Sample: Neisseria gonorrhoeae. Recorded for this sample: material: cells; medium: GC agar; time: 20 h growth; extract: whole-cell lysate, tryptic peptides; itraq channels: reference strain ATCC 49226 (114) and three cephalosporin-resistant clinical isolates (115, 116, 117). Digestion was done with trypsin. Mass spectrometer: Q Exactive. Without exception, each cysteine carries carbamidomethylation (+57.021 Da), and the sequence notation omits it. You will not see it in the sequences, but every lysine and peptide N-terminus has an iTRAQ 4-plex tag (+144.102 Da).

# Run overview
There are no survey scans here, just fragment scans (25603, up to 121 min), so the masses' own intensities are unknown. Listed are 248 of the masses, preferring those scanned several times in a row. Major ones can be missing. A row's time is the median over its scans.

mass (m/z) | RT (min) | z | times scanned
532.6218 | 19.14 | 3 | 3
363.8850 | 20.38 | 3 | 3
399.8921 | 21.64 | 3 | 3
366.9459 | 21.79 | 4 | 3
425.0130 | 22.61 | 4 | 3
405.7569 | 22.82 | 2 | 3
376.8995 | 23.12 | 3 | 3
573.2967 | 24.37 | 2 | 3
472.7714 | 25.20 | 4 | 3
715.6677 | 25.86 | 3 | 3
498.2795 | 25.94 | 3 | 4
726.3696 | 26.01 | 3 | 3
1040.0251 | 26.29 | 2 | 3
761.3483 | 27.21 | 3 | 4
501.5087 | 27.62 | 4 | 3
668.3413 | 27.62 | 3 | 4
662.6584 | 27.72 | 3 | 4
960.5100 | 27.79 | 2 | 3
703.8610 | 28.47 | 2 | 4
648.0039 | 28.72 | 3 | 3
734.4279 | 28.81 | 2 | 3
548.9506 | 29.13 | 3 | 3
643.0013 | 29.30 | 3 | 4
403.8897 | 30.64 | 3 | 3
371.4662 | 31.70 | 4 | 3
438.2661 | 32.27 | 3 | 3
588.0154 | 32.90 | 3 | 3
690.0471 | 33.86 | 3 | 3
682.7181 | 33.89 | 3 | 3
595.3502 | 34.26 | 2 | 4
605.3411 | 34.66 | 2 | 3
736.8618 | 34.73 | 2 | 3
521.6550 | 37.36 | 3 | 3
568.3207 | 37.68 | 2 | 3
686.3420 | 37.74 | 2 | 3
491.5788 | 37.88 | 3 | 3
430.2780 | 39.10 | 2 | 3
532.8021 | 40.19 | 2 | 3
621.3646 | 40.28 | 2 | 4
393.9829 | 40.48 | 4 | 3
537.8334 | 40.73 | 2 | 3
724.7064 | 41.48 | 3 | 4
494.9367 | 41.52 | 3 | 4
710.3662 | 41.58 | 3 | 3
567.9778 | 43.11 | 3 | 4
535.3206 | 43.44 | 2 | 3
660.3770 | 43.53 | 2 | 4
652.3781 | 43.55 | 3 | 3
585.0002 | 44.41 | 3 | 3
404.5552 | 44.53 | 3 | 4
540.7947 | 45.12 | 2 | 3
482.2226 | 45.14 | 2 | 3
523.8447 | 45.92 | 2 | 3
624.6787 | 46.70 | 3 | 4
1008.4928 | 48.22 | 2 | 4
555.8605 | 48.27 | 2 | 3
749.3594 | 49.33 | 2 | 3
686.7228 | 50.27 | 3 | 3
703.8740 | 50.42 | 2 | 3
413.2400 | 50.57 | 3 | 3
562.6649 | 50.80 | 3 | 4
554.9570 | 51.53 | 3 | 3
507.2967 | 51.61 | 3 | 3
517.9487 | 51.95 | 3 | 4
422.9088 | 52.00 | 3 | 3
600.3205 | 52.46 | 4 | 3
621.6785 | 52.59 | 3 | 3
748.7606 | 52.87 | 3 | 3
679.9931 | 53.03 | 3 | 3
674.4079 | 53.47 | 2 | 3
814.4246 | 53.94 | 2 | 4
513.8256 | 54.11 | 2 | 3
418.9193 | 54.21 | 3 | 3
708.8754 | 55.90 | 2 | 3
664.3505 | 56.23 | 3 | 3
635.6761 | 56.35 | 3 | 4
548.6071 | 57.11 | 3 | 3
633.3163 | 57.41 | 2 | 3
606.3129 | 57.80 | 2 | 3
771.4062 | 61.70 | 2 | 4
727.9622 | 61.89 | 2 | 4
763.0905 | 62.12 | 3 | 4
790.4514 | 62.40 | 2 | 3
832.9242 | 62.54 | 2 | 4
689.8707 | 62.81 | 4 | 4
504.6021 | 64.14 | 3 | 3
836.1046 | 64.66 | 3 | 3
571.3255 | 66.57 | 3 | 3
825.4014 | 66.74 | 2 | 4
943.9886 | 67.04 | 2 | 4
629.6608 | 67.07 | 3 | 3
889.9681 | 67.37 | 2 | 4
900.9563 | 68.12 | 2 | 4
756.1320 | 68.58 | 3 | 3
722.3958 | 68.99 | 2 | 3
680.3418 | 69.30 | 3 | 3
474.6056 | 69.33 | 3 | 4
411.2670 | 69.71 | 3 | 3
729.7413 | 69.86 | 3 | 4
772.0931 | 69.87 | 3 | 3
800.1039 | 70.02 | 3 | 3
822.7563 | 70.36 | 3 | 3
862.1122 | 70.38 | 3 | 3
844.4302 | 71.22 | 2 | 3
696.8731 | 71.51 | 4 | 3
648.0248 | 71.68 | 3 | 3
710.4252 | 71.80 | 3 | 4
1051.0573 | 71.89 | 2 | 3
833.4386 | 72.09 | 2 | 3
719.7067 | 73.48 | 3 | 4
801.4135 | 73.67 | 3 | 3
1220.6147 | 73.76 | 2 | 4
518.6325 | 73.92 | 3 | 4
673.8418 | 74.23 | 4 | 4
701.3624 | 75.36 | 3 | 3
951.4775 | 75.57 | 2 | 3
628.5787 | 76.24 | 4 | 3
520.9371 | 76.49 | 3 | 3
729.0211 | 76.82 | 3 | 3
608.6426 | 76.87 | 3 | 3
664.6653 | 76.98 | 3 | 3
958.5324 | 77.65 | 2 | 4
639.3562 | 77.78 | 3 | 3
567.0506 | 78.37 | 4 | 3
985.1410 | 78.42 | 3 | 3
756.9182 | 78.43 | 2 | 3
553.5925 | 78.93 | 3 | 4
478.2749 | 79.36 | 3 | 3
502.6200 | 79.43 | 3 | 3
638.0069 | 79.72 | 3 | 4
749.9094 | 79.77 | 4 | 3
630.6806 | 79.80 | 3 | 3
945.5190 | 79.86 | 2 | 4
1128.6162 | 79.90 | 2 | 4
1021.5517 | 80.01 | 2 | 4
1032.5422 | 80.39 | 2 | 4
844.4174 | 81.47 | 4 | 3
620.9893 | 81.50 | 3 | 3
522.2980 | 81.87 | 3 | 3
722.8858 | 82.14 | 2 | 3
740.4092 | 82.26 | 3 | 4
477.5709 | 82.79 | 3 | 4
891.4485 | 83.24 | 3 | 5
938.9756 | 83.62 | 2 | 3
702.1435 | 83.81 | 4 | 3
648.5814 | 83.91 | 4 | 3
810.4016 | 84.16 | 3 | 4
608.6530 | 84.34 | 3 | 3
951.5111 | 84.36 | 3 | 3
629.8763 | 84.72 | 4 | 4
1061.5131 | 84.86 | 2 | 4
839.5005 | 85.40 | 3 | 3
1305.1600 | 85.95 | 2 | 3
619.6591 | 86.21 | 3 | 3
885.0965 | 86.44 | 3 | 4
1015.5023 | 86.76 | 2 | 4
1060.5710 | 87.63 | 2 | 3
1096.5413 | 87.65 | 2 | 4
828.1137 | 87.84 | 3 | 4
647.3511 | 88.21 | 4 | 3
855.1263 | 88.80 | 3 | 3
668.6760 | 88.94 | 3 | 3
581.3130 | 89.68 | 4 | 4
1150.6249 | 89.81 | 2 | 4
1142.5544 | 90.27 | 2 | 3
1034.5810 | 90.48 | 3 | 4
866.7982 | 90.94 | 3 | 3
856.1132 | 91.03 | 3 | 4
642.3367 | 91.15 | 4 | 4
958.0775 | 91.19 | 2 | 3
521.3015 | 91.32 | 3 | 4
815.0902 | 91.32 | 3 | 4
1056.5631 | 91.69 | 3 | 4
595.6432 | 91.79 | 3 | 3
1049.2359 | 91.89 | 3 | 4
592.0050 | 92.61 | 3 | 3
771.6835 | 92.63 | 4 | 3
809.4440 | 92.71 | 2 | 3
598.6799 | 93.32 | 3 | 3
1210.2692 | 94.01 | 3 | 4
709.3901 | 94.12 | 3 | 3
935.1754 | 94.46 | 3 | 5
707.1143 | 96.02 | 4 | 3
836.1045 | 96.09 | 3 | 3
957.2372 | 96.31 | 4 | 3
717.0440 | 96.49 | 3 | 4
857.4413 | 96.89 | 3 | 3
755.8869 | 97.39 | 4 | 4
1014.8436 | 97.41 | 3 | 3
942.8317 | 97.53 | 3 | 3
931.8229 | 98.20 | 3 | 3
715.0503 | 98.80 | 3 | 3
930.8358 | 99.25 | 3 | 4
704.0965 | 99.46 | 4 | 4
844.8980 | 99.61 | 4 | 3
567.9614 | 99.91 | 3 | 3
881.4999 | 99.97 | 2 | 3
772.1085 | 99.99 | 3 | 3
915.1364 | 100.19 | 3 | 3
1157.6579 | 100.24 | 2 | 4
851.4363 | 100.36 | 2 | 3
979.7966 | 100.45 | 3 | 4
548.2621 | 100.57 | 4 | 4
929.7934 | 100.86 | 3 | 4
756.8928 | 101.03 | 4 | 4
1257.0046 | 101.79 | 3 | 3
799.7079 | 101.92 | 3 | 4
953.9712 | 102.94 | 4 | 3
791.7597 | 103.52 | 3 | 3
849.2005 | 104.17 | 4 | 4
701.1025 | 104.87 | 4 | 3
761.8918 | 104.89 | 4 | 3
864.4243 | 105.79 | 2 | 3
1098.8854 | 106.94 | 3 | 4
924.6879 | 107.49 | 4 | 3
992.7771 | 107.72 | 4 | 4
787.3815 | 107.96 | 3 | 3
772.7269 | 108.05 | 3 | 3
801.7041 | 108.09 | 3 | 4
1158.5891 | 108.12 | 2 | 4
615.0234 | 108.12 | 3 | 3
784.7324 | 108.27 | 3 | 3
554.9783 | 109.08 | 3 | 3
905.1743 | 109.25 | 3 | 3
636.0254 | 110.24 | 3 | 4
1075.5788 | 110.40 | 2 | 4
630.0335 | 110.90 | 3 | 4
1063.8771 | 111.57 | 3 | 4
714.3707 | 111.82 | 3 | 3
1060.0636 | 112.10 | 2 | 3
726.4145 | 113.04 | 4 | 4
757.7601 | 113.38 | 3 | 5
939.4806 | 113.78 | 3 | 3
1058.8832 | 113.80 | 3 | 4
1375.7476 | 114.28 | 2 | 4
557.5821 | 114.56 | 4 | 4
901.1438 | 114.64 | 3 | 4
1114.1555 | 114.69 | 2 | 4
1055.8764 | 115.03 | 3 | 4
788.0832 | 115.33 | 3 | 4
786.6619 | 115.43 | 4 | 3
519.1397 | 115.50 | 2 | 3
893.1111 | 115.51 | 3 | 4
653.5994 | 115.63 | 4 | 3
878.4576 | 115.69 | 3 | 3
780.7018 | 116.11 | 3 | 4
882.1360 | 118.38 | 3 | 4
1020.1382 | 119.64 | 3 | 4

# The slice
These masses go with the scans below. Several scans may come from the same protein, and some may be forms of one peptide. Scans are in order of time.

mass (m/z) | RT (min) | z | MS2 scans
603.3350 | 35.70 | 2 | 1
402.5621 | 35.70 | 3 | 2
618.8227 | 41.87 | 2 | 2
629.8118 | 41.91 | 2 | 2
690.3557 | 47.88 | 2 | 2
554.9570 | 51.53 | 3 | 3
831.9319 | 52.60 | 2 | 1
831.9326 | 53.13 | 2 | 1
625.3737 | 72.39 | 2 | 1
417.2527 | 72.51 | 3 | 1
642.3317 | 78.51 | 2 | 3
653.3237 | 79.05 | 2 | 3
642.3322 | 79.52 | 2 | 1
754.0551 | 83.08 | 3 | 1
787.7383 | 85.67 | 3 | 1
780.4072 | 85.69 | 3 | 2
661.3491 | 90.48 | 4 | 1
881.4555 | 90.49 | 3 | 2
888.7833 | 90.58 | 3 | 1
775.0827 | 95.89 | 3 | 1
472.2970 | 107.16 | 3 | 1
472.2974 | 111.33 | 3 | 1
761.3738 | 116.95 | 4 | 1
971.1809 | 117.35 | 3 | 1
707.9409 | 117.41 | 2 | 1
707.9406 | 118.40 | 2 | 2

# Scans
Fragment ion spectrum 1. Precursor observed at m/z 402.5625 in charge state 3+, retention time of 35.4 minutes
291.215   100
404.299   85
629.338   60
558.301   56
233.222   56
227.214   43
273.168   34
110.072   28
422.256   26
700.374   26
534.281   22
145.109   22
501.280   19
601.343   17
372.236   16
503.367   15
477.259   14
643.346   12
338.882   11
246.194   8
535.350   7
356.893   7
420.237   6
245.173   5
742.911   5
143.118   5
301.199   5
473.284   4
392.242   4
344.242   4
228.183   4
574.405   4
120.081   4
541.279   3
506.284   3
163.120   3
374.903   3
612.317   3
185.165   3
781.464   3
Peak assignments: {"y1": 291.215, "y2": 422.256, "b3": 420.237, "b4": 477.259, "b5": 534.281, "a3": 392.242, "a5": 506.284, "imm(H)": 110.072, "imm(F)": 120.081, "whole tag": 145.109}
Possible sequences:
1. FGAGGHLMK	99%
From: Sodium/proline symporter (putP, A0A378VSZ3)
Probably mixed in: QVEGAAVLK, charge 3, m/z 401.58; its peaks: b2 372.236, y2 404.299, b3 501.280, y3 503.367, b4 558.301, y4 574.405, b5 629.338, b6 700.374

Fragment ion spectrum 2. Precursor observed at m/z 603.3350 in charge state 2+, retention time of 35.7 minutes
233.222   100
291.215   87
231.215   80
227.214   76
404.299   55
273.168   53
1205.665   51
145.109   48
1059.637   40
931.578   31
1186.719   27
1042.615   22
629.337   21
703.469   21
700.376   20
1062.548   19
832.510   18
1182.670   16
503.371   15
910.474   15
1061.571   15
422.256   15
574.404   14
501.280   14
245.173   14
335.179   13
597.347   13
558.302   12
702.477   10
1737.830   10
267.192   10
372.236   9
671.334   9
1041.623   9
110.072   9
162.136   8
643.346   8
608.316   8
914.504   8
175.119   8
Peak assignments: {"y1": 291.215, "y2": 422.256, "y8": 914.504, "b6": 671.334, "a6": 643.346, "precursor": 1205.665, "imm(H)": 110.072, "whole tag": 145.109}
Possible sequences:
1. FGAGGHLMK	90%
From: Sodium/proline symporter (putP, A0A378VSZ3)
Probably mixed in: QVEGAAVLK, charge 2, m/z 601.87; its peaks: b2 372.236, y2 404.299, b3 501.280, y3 503.371, b4 558.302, y4 574.404, b5 629.337, b6 700.376

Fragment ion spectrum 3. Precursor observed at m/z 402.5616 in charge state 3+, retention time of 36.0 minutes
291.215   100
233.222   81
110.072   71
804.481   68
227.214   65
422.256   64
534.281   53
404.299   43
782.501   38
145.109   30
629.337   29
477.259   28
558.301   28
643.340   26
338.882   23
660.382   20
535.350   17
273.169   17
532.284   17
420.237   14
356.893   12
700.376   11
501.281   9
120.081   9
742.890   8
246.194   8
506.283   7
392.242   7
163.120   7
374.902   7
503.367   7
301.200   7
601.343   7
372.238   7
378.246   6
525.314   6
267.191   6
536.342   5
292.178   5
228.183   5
Same precursor as scan 1. The peaks in common include scan 1's b3, b4, b5, y1 and y2.
Peak assignments: {"y1": 291.215, "y2": 422.256, "b1": 292.178, "b3": 420.237, "b4": 477.259, "b5": 534.281, "a3": 392.242, "a5": 506.283, "imm(H)": 110.072, "imm(F)": 120.081, "whole tag": 145.109}
Possible sequences:
1. FGAGGHLMK	99%
From: Sodium/proline symporter (putP, A0A378VSZ3)
Probably mixed in: QVEGAAVLK, charge 3, m/z 401.58; its peaks: b2 372.238, y2 404.299, b3 501.281, y3 503.367, b4 558.301, b5 629.337, b6 700.376

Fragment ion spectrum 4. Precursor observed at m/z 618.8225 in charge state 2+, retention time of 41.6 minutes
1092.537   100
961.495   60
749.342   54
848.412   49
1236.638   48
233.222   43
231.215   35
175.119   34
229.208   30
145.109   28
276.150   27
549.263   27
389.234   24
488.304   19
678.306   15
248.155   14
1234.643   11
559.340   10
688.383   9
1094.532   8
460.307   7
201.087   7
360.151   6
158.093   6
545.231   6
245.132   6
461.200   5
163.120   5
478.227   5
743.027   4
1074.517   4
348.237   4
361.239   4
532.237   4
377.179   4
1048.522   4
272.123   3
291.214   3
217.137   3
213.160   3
Peak assignments: {"y1": 175.119, "y3": 377.179, "y4": 478.227, "y5": 549.263, "y6": 678.306, "y7": 749.342, "y8": 848.412, "y9": 961.495, "b1": 276.150, "b2": 389.234, "b3": 488.304, "b4": 559.340, "b5": 688.383, "y1-NH3": 158.093, "y3-NH3": 360.151, "y4-NH3": 461.200, "y5-NH3": 532.237, "a1": 248.155, "a2": 361.239, "a3": 460.307, "precursor": 1236.638, "int AE": 201.087, "int LV": 213.160, "int AEA": 272.123, "whole tag": 145.109}
Possible sequences:
1. MLVAEATSDR	99%
From: 33 kDa chaperonin (hslO, Q5F7I8)

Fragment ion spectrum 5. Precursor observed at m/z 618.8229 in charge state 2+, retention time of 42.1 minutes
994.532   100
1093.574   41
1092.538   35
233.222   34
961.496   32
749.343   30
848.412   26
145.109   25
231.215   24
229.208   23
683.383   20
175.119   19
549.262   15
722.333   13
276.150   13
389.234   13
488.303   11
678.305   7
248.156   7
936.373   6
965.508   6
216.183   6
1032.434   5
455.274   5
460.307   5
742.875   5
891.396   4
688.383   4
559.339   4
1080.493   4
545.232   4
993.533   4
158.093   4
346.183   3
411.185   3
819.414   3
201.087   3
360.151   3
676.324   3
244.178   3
The same precursor as scan 4. The peaks in common include scan 4's b4, b5, y1, y5, y6, y7, y8 and y9.
Peak assignments: {"y1": 175.119, "y5": 549.262, "y6": 678.305, "y7": 749.343, "y8": 848.412, "y9": 961.496, "b1": 276.150, "b2": 389.234, "b3": 488.303, "b4": 559.339, "b5": 688.383, "y1-NH3": 158.093, "y3-NH3": 360.151, "a1": 248.156, "a3": 460.307, "whole tag": 145.109}
Possible sequences:
1. MLVAEATSDR	99%
From: 33 kDa chaperonin (hslO, Q5F7I8)

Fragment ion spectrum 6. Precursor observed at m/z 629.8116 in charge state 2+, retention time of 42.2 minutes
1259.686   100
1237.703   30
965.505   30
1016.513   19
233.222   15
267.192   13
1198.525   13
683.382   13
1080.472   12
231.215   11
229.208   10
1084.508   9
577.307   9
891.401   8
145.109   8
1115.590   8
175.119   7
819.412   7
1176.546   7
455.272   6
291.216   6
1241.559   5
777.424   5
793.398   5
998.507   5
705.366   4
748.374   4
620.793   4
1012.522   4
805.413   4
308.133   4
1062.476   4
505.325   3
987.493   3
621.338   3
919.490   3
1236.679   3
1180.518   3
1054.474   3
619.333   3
Peak assignments: no ion series assigned
Possible sequences: no confident match

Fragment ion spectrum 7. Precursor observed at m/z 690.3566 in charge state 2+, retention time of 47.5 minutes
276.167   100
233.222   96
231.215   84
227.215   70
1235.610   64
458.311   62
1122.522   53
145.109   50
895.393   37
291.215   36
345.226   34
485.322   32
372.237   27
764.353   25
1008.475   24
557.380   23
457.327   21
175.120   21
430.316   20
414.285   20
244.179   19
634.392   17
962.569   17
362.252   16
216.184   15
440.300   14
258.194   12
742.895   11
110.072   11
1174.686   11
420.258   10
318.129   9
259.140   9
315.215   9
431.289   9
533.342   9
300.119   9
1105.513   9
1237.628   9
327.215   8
Peak assignments: {"y1": 175.120, "y2": 276.167, "y7": 764.353, "y8": 895.393, "y9": 1008.475, "y10": 1122.522, "b1": 258.194, "b2": 372.237, "b3": 485.322, "y2-NH3": 259.140, "a3": 457.327, "whole tag": 145.109}
Possible sequences:
1. LNLMTNSADTR	99%
From: Transcriptional regulator (NCTC11421_01464, A0A1D3EPH5)

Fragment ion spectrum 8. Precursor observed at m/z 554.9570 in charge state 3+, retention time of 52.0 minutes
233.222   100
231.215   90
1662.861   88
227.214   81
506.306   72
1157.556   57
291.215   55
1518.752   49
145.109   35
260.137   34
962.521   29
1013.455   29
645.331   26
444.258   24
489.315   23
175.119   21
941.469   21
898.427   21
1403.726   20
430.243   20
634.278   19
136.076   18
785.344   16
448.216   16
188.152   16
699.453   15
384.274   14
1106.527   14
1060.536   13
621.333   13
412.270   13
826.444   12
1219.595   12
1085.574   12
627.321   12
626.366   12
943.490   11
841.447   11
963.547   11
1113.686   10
Peak assignments: no ion series assigned
Possible sequences: no confident match

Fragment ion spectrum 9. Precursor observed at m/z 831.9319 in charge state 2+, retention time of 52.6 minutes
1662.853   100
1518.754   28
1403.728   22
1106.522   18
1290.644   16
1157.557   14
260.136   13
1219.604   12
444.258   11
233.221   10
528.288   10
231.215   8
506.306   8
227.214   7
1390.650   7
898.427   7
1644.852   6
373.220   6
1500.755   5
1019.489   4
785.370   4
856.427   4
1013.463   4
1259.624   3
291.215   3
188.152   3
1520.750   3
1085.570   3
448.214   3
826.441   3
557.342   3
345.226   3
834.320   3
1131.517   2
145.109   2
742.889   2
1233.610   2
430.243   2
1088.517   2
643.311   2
Peak assignments: no ion series assigned
Possible sequences: unknown

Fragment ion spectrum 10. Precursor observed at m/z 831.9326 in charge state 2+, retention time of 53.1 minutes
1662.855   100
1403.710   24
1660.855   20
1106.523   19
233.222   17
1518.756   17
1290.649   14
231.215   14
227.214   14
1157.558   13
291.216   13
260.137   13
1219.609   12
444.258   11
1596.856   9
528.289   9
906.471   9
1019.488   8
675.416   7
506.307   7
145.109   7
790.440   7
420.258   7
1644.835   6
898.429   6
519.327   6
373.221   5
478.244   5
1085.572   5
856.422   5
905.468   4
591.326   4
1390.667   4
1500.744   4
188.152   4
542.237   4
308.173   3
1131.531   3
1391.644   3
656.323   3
Peak assignments: {"y1": 291.216, "y3": 506.307, "y10": 1290.649, "b1": 260.137, "b2": 373.221, "int RTGY": 478.244, "whole tag": 145.109}
Possible sequences:
1. DLRTGYEVGNTK and a sodium ion in place of a proton (+21.982 Da), position not fixed by the fragments	30%
2. anything else	70%
From: Peptide chain release factor 2 (prfB, Q5F5H5), if the peptide is right

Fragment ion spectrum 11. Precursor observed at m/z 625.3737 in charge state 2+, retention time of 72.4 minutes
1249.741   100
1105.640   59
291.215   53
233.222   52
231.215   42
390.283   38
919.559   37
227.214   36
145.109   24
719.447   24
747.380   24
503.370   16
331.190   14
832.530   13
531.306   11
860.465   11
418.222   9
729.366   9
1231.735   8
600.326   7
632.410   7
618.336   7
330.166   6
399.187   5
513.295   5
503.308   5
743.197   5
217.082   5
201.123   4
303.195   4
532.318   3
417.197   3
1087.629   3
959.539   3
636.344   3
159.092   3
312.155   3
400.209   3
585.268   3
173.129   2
Peak assignments: {"y1": 291.215, "y2": 390.283, "y3": 503.370, "y4": 632.410, "y5": 719.447, "y6": 832.530, "y7": 919.559, "b1": 331.190, "b2": 418.222, "b3": 531.306, "b4": 618.336, "b5": 747.380, "b6": 860.465, "b7": 959.539, "b2-H2O": 400.209, "b3-H2O": 513.295, "b4-H2O": 600.326, "b5-H2O": 729.366, "a1": 303.195, "a3": 503.308, "precursor": 1249.741, "int SL-CO": 173.129, "int SL": 201.123, "int SE": 217.082, "int LSE-H2O": 312.155, "int LSE": 330.166, "int SLSE": 417.197, "imm(W)": 159.092, "whole tag": 145.109}
Possible sequences:
1. WSLSEIVK	99%
From: tRNA N6-adenosine threonylcarbamoyltransferase (tsaD, Q5FAC2)

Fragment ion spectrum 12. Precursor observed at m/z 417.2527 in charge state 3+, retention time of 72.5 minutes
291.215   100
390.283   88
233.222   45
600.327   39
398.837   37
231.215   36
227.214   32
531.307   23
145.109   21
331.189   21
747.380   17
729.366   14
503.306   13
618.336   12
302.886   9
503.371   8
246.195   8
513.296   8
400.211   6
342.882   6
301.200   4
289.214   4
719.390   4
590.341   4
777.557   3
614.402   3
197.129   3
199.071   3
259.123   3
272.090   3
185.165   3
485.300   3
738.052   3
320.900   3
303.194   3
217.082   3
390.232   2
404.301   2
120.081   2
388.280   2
Same neutral mass as scan 11, in a different charge state and at about the same time. The peaks in common include scan 11's b1, b3, b4, b5, y1, y2 and y3.
Peak assignments: {"y1": 291.215, "y2": 390.283, "y3": 503.371, "b1": 331.189, "b3": 531.307, "b4": 618.336, "b5": 747.380, "y4-H2O": 614.402, "b2-H2O": 400.211, "b3-H2O": 513.296, "b4-H2O": 600.327, "b5-H2O": 729.366, "a1": 303.194, "a3": 503.306, "a4": 590.341, "a5": 719.390, "int SE-H2O": 199.071, "int SE": 217.082, "whole tag": 145.109}
Possible sequences:
1. WSLSEIVK	99%
From: tRNA N6-adenosine threonylcarbamoyltransferase (tsaD, Q5FAC2)

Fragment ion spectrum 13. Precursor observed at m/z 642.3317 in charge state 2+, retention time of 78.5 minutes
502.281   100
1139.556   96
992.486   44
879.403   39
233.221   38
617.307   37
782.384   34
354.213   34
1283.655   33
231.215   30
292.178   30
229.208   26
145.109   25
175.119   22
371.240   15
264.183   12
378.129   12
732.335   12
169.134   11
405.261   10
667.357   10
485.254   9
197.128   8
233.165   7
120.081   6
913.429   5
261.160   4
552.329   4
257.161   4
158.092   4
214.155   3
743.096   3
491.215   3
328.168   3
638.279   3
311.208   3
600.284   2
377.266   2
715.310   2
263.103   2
Peak assignments: {"y1": 175.119, "y3": 371.240, "y4": 502.281, "y5": 617.307, "y6": 732.335, "y7": 879.403, "y8": 992.486, "b1": 292.178, "b2": 405.261, "b3": 552.329, "b4": 667.357, "b5": 782.384, "b6": 913.429, "y1-NH3": 158.092, "y2-NH3": 257.161, "y3-NH3": 354.213, "y4-NH3": 485.254, "y5-NH3": 600.284, "y6-NH3": 715.310, "a1": 264.183, "a2": 377.266, "precursor": 1283.655, "int PV-CO": 169.134, "int PV": 197.128, "int IF-CO": 233.165, "int IF": 261.160, "int FD": 263.103, "int MPV": 328.168, "int FDD": 378.129, "int IFDD": 491.215, "imm(F)": 120.081, "whole tag": 145.109}
Possible sequences:
1. FIFDDMPVR	99%
From: 33 kDa chaperonin (hslO, Q5F7I8)

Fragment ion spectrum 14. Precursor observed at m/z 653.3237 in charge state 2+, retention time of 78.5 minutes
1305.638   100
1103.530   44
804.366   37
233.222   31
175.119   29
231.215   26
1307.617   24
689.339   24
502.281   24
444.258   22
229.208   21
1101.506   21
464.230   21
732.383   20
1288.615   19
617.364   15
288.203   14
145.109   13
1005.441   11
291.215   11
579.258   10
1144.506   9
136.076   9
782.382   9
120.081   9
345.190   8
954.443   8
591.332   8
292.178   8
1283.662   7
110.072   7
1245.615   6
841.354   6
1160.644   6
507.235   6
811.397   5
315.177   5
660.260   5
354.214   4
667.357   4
Compared with scan 13, this peptide measures about 21.98 Da heavier. Recurring here: that scan's b1, b4, y1 and y4. Moved by the same mass: that scan's b5 to 804.366.
Peak assignments: {"y1": 175.119, "y4": 502.281, "b1": 292.178, "b4": 667.357, "b5": 804.366, "y3-NH3": 354.214, "precursor": 1305.638, "imm(F)": 120.081, "whole tag": 145.109}
Possible sequences:
1. FIFDDMPVR with a sodium ion in place of a proton (+21.982 Da); the site is not settled	90%
From: 33 kDa chaperonin (hslO, Q5F7I8)

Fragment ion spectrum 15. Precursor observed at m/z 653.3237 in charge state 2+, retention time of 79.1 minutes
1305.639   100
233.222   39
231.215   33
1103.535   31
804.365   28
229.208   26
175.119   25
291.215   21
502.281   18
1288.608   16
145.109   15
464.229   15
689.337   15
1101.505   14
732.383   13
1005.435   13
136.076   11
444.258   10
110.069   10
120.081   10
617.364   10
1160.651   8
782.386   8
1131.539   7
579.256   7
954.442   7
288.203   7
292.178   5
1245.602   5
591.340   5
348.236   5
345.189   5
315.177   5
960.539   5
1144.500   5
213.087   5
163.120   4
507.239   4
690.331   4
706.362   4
Peak assignments: {"y1": 175.119, "y4": 502.281, "b1": 292.178, "b5": 804.365, "b8": 1131.539, "a8": 1103.535, "precursor": 1305.639, "imm(F)": 120.081, "whole tag": 145.109}
Possible sequences:
1. FIFDDMPVR with a sodium ion in place of a proton (+21.982 Da) (unlocalised)	35%
2. anything else	65%
From: 33 kDa chaperonin (hslO, Q5F7I8), if the peptide is right

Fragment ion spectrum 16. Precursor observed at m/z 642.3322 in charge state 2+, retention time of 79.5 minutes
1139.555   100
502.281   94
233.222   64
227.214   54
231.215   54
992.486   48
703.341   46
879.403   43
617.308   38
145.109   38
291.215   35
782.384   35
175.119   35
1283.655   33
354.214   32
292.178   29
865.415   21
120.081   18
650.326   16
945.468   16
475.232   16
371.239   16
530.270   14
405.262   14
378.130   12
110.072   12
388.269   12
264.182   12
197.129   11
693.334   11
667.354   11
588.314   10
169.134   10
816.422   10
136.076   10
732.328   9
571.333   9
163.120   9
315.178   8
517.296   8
The same precursor as scan 13. Shared peaks include that scan's b5, y1, y3, y4, y5, y6, y7 and y8.
Peak assignments: {"y1": 175.119, "y3": 371.239, "y4": 502.281, "y5": 617.308, "y6": 732.328, "y7": 879.403, "y8": 992.486, "b1": 292.178, "b2": 405.262, "b4": 667.354, "b5": 782.384, "y3-NH3": 354.214, "a1": 264.182, "precursor": 1283.655, "int PV-CO": 169.134, "int PV": 197.129, "int FDD": 378.130, "imm(F)": 120.081, "whole tag": 145.109}
Possible sequences:
1. FIFDDMPVR	99%
From: 33 kDa chaperonin (hslO, Q5F7I8)

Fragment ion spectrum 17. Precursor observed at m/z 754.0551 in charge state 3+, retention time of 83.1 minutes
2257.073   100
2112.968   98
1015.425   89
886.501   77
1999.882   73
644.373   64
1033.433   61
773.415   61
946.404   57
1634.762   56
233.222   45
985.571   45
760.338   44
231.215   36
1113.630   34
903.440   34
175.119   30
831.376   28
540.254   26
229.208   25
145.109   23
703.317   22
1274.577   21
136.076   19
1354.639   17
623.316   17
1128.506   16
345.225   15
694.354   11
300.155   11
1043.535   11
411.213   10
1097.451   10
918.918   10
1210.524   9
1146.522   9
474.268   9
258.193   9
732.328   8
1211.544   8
Peak assignments: no ion series assigned
Possible sequences: no reliable match
A peptide near this m/z would explain some peaks: HEEYGADSIQVLEGLEAVR, charge 3, m/z 753.72; its peaks: y1 175.119, y3 345.225, b2 411.213, y4 474.268, b3 540.254, y6 644.373, b4 703.317, b5 760.338, y7 773.415, b6 831.376, y8 886.501, b7 946.404, y9 985.571, b8 1033.433, y10 1113.630, b9 1146.522, b10 1274.577

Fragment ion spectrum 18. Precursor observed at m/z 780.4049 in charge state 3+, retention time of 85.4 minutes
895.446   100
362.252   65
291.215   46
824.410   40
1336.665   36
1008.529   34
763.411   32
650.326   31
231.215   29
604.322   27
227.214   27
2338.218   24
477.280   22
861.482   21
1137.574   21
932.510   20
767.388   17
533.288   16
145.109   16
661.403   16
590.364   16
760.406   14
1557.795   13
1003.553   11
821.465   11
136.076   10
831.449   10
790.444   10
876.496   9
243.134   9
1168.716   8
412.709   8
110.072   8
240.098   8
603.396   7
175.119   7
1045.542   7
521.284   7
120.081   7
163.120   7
Peak assignments: {"y1": 291.215, "y2": 362.252, "y3": 477.280, "y4": 590.364, "y5": 661.403, "y6": 790.444, "y7": 861.482, "y8": 932.510, "y9": 1003.553, "b3": 533.288, "b4": 604.322, "b5": 767.388, "b6": 824.410, "b7": 895.446, "b8": 1008.529, "b9": 1137.574, "b11": 1336.665, "b6-CH4SO": 760.406, "b7-CH4SO": 831.449, "int LE": 243.134, "imm(Y)": 136.076, "whole tag": 145.109}
Possible sequences:
1. M(+15.99)LQAYGALEQAAAAEALDAK	90%
From: 4-carboxymuconolactone decarboxylase (E8M63_08940, A0A1D3FE58)
Probably mixed in: TFGAELILTPAAEGM(+15.99)AGAIAK, charge 3, m/z 779.43; its peaks: b4 521.284, y5 603.396, b5 650.326, b6 763.411, y7 821.465, b7 876.496

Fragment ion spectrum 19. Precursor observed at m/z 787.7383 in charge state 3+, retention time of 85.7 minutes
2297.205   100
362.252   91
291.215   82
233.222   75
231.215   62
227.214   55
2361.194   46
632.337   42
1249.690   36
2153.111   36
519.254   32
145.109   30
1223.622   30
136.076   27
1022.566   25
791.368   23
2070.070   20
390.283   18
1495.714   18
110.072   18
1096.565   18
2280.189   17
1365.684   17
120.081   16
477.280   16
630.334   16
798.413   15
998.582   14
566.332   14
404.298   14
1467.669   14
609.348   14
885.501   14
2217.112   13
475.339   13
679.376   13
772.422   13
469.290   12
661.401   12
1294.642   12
Peak assignments: {"y1": 291.215, "y2": 362.252, "y3": 477.280, "y5": 661.401, "y19": 2070.070, "b3-CH4SO": 469.290, "b10-CH4SO": 1223.622, "b12-CH4SO": 1365.684, "precursor": 2361.194, "imm(Y)": 136.076, "whole tag": 145.109}
Possible sequences:
1. M(+15.99)LQAYGALEQAAAAEALDAK + a sodium ion in place of a proton (+21.982 Da) (site open)	40%
2. anything else	60%
From: 4-carboxymuconolactone decarboxylase (E8M63_08940, A0A1D3FE58), if the peptide is right

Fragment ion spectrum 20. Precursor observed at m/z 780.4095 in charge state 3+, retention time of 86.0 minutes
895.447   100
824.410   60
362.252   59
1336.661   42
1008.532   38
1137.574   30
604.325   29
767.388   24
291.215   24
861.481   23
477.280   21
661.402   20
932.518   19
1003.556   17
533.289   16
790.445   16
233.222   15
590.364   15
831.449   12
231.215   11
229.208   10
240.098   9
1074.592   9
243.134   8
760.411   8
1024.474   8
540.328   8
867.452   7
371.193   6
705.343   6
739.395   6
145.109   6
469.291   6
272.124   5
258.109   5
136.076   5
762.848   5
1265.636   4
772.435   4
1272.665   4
The same precursor as scan 18. Shared peaks include scan 18's y2, y3, y4, y5, y6, y7, y8 and y9.
Peak assignments: {"y1": 291.215, "y2": 362.252, "y3": 477.280, "y4": 590.364, "y5": 661.402, "y6": 790.445, "y7": 861.481, "y8": 932.518, "y9": 1003.556, "y10": 1074.592, "b3": 533.289, "b4": 604.325, "b5": 767.388, "b6": 824.410, "b7": 895.447, "b8": 1008.532, "b9": 1137.574, "b10": 1265.636, "b11": 1336.661, "y6-H2O": 772.435, "b3-CH4SO": 469.291, "b4-CH4SO": 540.328, "b6-CH4SO": 760.411, "b7-CH4SO": 831.449, "b11-CH4SO": 1272.665, "a5": 739.395, "a7": 867.452, "int EQ-H2O": 240.098, "int LE": 243.134, "int EQ": 258.109, "int AAE": 272.124, "int LEQ": 371.193, "imm(Y)": 136.076, "whole tag": 145.109}
Possible sequences:
1. M(+15.99)LQAYGALEQAAAAEALDAK	99%
From: 4-carboxymuconolactone decarboxylase (E8M63_08940, A0A1D3FE58)

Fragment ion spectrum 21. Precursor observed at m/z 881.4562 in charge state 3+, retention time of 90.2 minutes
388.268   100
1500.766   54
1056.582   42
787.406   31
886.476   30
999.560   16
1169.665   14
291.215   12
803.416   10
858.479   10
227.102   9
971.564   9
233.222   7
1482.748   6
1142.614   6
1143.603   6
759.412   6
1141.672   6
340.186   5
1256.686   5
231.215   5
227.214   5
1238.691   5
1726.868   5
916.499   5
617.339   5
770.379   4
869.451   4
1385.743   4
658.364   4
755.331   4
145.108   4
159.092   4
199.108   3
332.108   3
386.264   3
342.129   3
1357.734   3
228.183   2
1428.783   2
Peak assignments: {"y1": 291.215, "y2": 388.268, "y4": 617.339, "y5": 803.416, "y6": 916.499, "b4": 658.364, "b5": 787.406, "b6": 886.476, "b7": 999.560, "b8": 1056.582, "b9": 1169.665, "b10": 1256.686, "b11": 1385.743, "b12": 1500.766, "b14": 1726.868, "b5-NH3": 770.379, "b6-NH3": 869.451, "b10-H2O": 1238.691, "b12-H2O": 1482.748, "a5": 759.412, "a6": 858.479, "a7": 971.564, "a9": 1141.672, "int PE-CO": 199.108, "int PE": 227.102, "int SED": 332.108, "int PEL": 340.186, "int EDP": 342.129, "int PELWND": 755.331, "imm(W)": 159.092, "whole tag": 145.108}
Possible sequences:
1. DRLEEVIGLSEDPELWNDPK	99%
From: Peptide chain release factor 2 (prfB, Q5F5H5)

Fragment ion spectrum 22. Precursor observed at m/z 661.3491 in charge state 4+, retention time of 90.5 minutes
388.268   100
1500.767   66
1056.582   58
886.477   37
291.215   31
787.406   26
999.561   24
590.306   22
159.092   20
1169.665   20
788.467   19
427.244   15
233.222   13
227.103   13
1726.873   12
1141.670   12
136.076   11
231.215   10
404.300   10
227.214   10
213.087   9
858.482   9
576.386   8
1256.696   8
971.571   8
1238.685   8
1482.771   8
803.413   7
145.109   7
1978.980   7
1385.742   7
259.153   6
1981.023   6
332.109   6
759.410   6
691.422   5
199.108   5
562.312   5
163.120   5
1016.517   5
Same neutral mass as scan 21, in a different charge state and at about the same time. Recurring here: that scan's b9, b10, b11, b12, b14, y1, y2 and y5.
Peak assignments: {"y1": 291.215, "y2": 388.268, "y5": 803.413, "b5": 787.406, "b6": 886.477, "b7": 999.561, "b8": 1056.582, "b9": 1169.665, "b10": 1256.696, "b11": 1385.742, "b12": 1500.767, "b14": 1726.873, "b10-H2O": 1238.685, "b12-H2O": 1482.771, "a5": 759.410, "a6": 858.482, "a7": 971.571, "a9": 1141.670, "int PE-CO": 199.108, "int DP": 213.087, "int PE": 227.103, "int SED": 332.109, "imm(W)": 159.092, "whole tag": 145.109}
Possible sequences:
1. DRLEEVIGLSEDPELWNDPK	90%
From: Peptide chain release factor 2 (prfB, Q5F5H5)

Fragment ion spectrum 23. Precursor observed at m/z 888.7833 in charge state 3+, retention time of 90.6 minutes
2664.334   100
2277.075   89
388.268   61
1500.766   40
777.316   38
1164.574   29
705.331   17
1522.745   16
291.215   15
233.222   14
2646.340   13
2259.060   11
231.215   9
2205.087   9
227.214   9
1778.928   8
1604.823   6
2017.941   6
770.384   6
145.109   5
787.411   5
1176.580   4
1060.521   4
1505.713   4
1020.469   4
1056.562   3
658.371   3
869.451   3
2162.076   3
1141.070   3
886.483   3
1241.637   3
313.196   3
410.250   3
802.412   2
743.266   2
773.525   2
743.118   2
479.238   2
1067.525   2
Peak assignments: {"y1": 291.215, "y2": 388.268, "y7": 1067.525, "y8": 1164.574, "y19 3+": 802.412, "b4": 658.371, "b5": 787.411, "b6": 886.483, "b12": 1500.766, "b18": 2277.075, "b5-NH3": 770.384, "b6-NH3": 869.451, "b18-H2O": 2259.060, "precursor": 2664.334, "int PELWND(+21.98)": 777.316, "whole tag": 145.109}
Possible sequences:
1. DRLEEVIGLSEDPELWNDPK plus a sodium ion in place of a proton (+21.982 Da), site not determined	40%
2. anything else	60%
From: Peptide chain release factor 2 (prfB, Q5F5H5), if the peptide is right

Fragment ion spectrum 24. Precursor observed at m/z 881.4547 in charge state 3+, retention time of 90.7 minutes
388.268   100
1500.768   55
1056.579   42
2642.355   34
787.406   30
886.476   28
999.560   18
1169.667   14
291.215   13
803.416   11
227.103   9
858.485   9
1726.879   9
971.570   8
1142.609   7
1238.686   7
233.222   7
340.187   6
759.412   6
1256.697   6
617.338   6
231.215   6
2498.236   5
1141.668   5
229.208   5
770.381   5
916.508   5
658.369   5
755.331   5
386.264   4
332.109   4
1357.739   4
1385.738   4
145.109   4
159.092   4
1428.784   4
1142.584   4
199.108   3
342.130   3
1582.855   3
Same precursor as scan 21. Shared peaks include scan 21's b10, b11, b12, y1, y2, y4, y5 and y6.
Peak assignments: {"y1": 291.215, "y2": 388.268, "y4": 617.338, "y5": 803.416, "y6": 916.508, "b4": 658.369, "b5": 787.406, "b6": 886.476, "b7": 999.560, "b8": 1056.579, "b9": 1169.667, "b10": 1256.697, "b11": 1385.738, "b12": 1500.768, "b5-NH3": 770.381, "b10-H2O": 1238.686, "a5": 759.412, "a6": 858.485, "a7": 971.570, "a9": 1141.668, "a11": 1357.739, "precursor": 2642.355, "int PE-CO": 199.108, "int PE": 227.103, "int SED": 332.109, "int PEL": 340.187, "int EDP": 342.130, "int PELWND": 755.331, "imm(W)": 159.092, "whole tag": 145.109}
Possible sequences:
1. DRLEEVIGLSEDPELWNDPK	99%
From: Peptide chain release factor 2 (prfB, Q5F5H5)

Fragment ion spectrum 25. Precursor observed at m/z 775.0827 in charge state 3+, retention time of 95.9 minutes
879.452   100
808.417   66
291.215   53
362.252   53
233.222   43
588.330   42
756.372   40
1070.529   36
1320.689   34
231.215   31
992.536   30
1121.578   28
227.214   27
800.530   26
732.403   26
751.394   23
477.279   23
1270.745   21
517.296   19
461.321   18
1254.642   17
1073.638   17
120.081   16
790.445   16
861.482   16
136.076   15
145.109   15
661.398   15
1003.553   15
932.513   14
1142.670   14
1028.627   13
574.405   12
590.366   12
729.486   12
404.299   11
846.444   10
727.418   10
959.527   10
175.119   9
Compared with scan 18, the neutral mass is about 15.97 Da lighter. Recurring here: that scan's y2, y3, y4, y5, y6, y7, y8 and y9. Shifted by that mass: that scan's b11 to 1320.689.
Peak assignments: {"y1": 291.215, "y2": 362.252, "y3": 477.279, "y4": 590.366, "y5": 661.398, "y6": 790.445, "y7": 861.482, "y8": 932.513, "y9": 1003.553, "b3": 517.296, "b4": 588.330, "b5": 751.394, "b6": 808.417, "b7": 879.452, "b8": 992.536, "b9": 1121.578, "b11": 1320.689, "imm(Y)": 136.076, "whole tag": 145.109}
Possible sequences:
1. MLQAYGALEQAAAAEALDAK	90%
From: 4-carboxymuconolactone decarboxylase (E8M63_08940, A0A1D3FE58)

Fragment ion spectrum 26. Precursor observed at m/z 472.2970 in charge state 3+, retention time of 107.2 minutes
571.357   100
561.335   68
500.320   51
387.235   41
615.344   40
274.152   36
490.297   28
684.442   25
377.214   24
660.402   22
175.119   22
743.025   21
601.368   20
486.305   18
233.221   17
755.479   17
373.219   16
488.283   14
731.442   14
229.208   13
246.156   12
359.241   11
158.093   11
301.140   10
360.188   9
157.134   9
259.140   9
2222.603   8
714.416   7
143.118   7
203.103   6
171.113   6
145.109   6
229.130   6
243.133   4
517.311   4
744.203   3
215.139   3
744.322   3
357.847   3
Peak assignments: {"y1": 175.119, "y3": 377.214, "y4": 490.297, "y5": 561.335, "y6": 660.402, "y7": 731.442, "b1": 274.152, "b2": 387.235, "b3": 500.320, "b4": 571.357, "b5": 684.442, "b6": 755.479, "y1-NH3": 158.093, "y2-NH3": 259.140, "y3-NH3": 360.188, "y7-NH3": 714.416, "a1": 246.156, "a2": 359.241, "int AV-CO": 143.118, "int AV": 171.113, "int TT": 203.103, "int IT": 215.139, "whole tag": 145.109}
Possible sequences:
1. ELIAIAVAITTR	99%
From: 4-carboxymuconolactone decarboxylase (E8M63_08940, A0A1D3FE58)
Probably mixed in: EVLEVVLELAR, charge 3, m/z 471.95; its peaks: b2 373.219, b3 486.305, y4 488.283, y5 601.368, b4 615.344

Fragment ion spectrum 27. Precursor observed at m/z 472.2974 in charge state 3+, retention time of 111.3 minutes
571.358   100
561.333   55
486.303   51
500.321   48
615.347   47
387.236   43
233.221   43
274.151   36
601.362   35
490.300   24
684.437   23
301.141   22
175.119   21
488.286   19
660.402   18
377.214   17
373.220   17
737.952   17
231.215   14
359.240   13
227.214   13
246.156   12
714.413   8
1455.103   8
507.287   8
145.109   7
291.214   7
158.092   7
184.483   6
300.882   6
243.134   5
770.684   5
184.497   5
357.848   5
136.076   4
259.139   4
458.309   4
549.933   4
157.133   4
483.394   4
Same precursor as scan 26, but 4 min later. Shared peaks include that scan's b3, b4, b5, y1, y3, y4, y5 and y6.
Peak assignments: {"y1": 175.119, "y3": 377.214, "y4": 490.300, "y5": 561.333, "y6": 660.402, "b1": 274.151, "b2": 387.236, "b3": 500.321, "b4": 571.358, "b5": 684.437, "y1-NH3": 158.092, "y2-NH3": 259.139, "y7-NH3": 714.413, "a1": 246.156, "a2": 359.240, "whole tag": 145.109}
Possible sequences:
1. ELIAIAVAITTR	99%
From: 4-carboxymuconolactone decarboxylase (E8M63_08940, A0A1D3FE58)

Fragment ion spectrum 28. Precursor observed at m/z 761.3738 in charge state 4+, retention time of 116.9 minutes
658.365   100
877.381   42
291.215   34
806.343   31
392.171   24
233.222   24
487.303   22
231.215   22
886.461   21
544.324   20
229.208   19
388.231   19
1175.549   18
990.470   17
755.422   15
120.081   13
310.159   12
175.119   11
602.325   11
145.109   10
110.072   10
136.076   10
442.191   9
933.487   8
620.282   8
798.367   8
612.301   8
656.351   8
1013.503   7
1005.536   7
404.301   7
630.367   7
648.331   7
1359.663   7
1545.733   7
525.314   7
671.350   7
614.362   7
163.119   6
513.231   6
Peak assignments: {"y1": 175.119, "y3": 392.171, "y5": 620.282, "y7": 806.343, "y8": 877.381, "y9": 990.470, "y11": 1175.549, "y13": 1359.663, "y15": 1545.733, "b3": 388.231, "b4": 487.303, "b5": 544.324, "b6": 658.365, "b7": 755.422, "b8": 886.461, "a6": 630.367, "int PSEQ": 442.191, "int PSEQA": 513.231, "int PSEQAV": 612.301, "whole tag": 145.109}
Possible sequences:
1. TAAVGNPMPSEQAVADALGQIAGELDGCR	99%
From: Uracil-DNA glycosylase family protein (E8M63_03380, A0AAQ1IL02)

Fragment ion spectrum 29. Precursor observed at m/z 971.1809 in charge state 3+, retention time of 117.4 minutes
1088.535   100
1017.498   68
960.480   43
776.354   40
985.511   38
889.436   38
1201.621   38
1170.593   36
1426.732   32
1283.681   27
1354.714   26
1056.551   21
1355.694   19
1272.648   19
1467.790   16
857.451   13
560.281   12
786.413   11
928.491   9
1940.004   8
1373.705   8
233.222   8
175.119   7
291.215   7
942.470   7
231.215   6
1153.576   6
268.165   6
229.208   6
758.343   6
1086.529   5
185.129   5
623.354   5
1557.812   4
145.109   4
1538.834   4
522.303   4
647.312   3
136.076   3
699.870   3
Peak assignments: {"y1": 175.119, "y4": 522.303, "y5": 623.354, "y6": 786.413, "y7": 857.451, "y8": 928.491, "y9": 985.511, "y10": 1056.551, "y11": 1170.593, "y12": 1283.681, "y13": 1354.714, "y14": 1467.790, "y15": 1538.834, "b5": 560.281, "b6": 647.312, "b7": 776.354, "b8": 889.436, "b9": 960.480, "b10": 1017.498, "b11": 1088.535, "b12": 1201.621, "b13": 1272.648, "b14": 1373.705, "b16": 1557.812, "y11-NH3": 1153.576, "b7-H2O": 758.343, "b9-H2O": 942.470, "b14-H2O": 1355.694, "b15-H2O": 1426.732, "int IA": 185.129, "imm(Y)": 136.076, "whole tag": 145.109}
Possible sequences:
1. AGATDSEIAGALATAIALNAGAAYTYALR	99%
From: 4-carboxymuconolactone decarboxylase (E8M63_08940, A0A1D3FE58)

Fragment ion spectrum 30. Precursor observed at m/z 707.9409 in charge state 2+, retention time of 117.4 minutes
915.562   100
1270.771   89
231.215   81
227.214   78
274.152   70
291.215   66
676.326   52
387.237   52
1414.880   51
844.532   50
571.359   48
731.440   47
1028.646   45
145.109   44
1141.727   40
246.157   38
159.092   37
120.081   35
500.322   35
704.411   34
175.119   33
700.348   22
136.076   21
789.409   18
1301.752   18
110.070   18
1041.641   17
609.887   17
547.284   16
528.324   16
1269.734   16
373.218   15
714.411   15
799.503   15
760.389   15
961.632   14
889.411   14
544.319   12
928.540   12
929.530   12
Same neutral mass as scan 26, in a different charge state, but 10 min later. The peaks in common include that scan's b1, b2, b3, b4, y1 and y7.
Peak assignments: {"y1": 175.119, "y7": 731.440, "y8": 844.532, "y9": 915.562, "y10": 1028.646, "y11": 1141.727, "b1": 274.152, "b2": 387.237, "b3": 500.322, "b4": 571.359, "y7-NH3": 714.411, "a1": 246.157, "precursor": 1414.880, "whole tag": 145.109}
Possible sequences:
1. ELIAIAVAITTR	99%
From: 4-carboxymuconolactone decarboxylase (E8M63_08940, A0A1D3FE58)

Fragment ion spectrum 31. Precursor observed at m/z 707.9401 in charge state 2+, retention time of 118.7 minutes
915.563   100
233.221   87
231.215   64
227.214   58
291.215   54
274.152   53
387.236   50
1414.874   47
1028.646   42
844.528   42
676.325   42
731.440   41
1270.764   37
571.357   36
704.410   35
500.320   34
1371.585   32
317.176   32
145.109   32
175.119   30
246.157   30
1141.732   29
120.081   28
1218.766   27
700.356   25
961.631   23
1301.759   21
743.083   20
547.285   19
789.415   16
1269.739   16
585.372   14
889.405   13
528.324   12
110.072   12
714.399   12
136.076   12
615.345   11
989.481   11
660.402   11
Same precursor as scan 30. Shared peaks include that scan's b3, b4, y1, y7, y8, y9, y10 and y11.
Peak assignments: {"y1": 175.119, "y6": 660.402, "y7": 731.440, "y8": 844.528, "y9": 915.563, "y10": 1028.646, "y11": 1141.732, "b1": 274.152, "b2": 387.236, "b3": 500.320, "b4": 571.357, "a1": 246.157, "precursor": 1414.874, "whole tag": 145.109}
Possible sequences:
1. ELIAIAVAITTR	99%
From: 4-carboxymuconolactone decarboxylase (E8M63_08940, A0A1D3FE58)

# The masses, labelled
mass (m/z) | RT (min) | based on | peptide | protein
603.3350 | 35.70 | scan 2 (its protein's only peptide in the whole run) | FGAGGHLMK | putP (rests on one peptide)
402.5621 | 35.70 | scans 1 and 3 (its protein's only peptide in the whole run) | FGAGGHLMK | putP (rests on one peptide)
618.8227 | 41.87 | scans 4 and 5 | MLVAEATSDR | hslO
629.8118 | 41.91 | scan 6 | unassigned | -
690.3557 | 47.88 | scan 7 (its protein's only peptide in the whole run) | LNLMTNSADTR | Transcriptional regulator (A0A1D3EPH5) (rests on one peptide)
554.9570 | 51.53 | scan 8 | unassigned | -
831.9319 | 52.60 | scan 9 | unassigned | -
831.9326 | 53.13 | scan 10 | DLRTGYEVGNTK + a sodium ion in place of a proton (+21.982 Da) (site open) (only a guess) | prfB, if the peptide is right
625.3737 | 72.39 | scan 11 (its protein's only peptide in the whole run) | WSLSEIVK | tsaD (rests on one peptide)
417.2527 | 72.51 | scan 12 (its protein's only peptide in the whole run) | WSLSEIVK | tsaD (rests on one peptide)
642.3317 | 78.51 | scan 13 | FIFDDMPVR | hslO
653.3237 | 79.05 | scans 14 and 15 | FIFDDMPVR and a sodium ion in place of a proton (+21.982 Da), position not fixed by the fragments | hslO
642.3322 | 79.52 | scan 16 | FIFDDMPVR | hslO
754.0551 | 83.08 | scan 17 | unassigned | -
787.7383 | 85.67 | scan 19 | M(+15.99)LQAYGALEQAAAAEALDAK, carrying a sodium ion in place of a proton (+21.982 Da) at an undetermined site (only a guess) | 4-carboxymuconolactone decarboxylase (A0A1D3FE58), if the peptide is right
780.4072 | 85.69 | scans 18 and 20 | M(+15.99)LQAYGALEQAAAAEALDAK | 4-carboxymuconolactone decarboxylase (A0A1D3FE58)
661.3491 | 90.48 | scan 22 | DRLEEVIGLSEDPELWNDPK | prfB
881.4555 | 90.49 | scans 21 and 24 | DRLEEVIGLSEDPELWNDPK | prfB
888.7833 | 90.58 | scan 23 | DRLEEVIGLSEDPELWNDPK and a sodium ion in place of a proton (+21.982 Da), position not fixed by the fragments (only a guess) | prfB, if the peptide is right
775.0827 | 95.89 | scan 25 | MLQAYGALEQAAAAEALDAK | 4-carboxymuconolactone decarboxylase (A0A1D3FE58)
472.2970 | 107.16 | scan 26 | ELIAIAVAITTR | 4-carboxymuconolactone decarboxylase (A0A1D3FE58)
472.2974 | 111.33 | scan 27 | ELIAIAVAITTR | 4-carboxymuconolactone decarboxylase (A0A1D3FE58)
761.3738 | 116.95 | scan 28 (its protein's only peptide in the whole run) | TAAVGNPMPSEQAVADALGQIAGELDGCR | Uracil-DNA glycosylase family protein (A0AAQ1IL02) (rests on one peptide)
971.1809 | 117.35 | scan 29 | AGATDSEIAGALATAIALNAGAAYTYALR | 4-carboxymuconolactone decarboxylase (A0A1D3FE58)
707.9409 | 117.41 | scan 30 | ELIAIAVAITTR | 4-carboxymuconolactone decarboxylase (A0A1D3FE58)
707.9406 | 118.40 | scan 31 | ELIAIAVAITTR | 4-carboxymuconolactone decarboxylase (A0A1D3FE58)

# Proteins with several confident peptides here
- Scans 4, 5, 13, 14 and 16: 2 peptides of 33 kDa chaperonin (hslO, Q5F7I8). These scans cover residues 15-23 and 82-91 of its 302 residues. Scan 15 may belong here too.
- Scans 18, 20, 25, 26, 27, 29, 30 and 31: 3 peptides of 4-carboxymuconolactone decarboxylase (E8M63_08940, A0A1D3FE58). These scans cover residues 26-45, 48-59 and 74-102 of its 111 residues. Scan 19 may belong here too.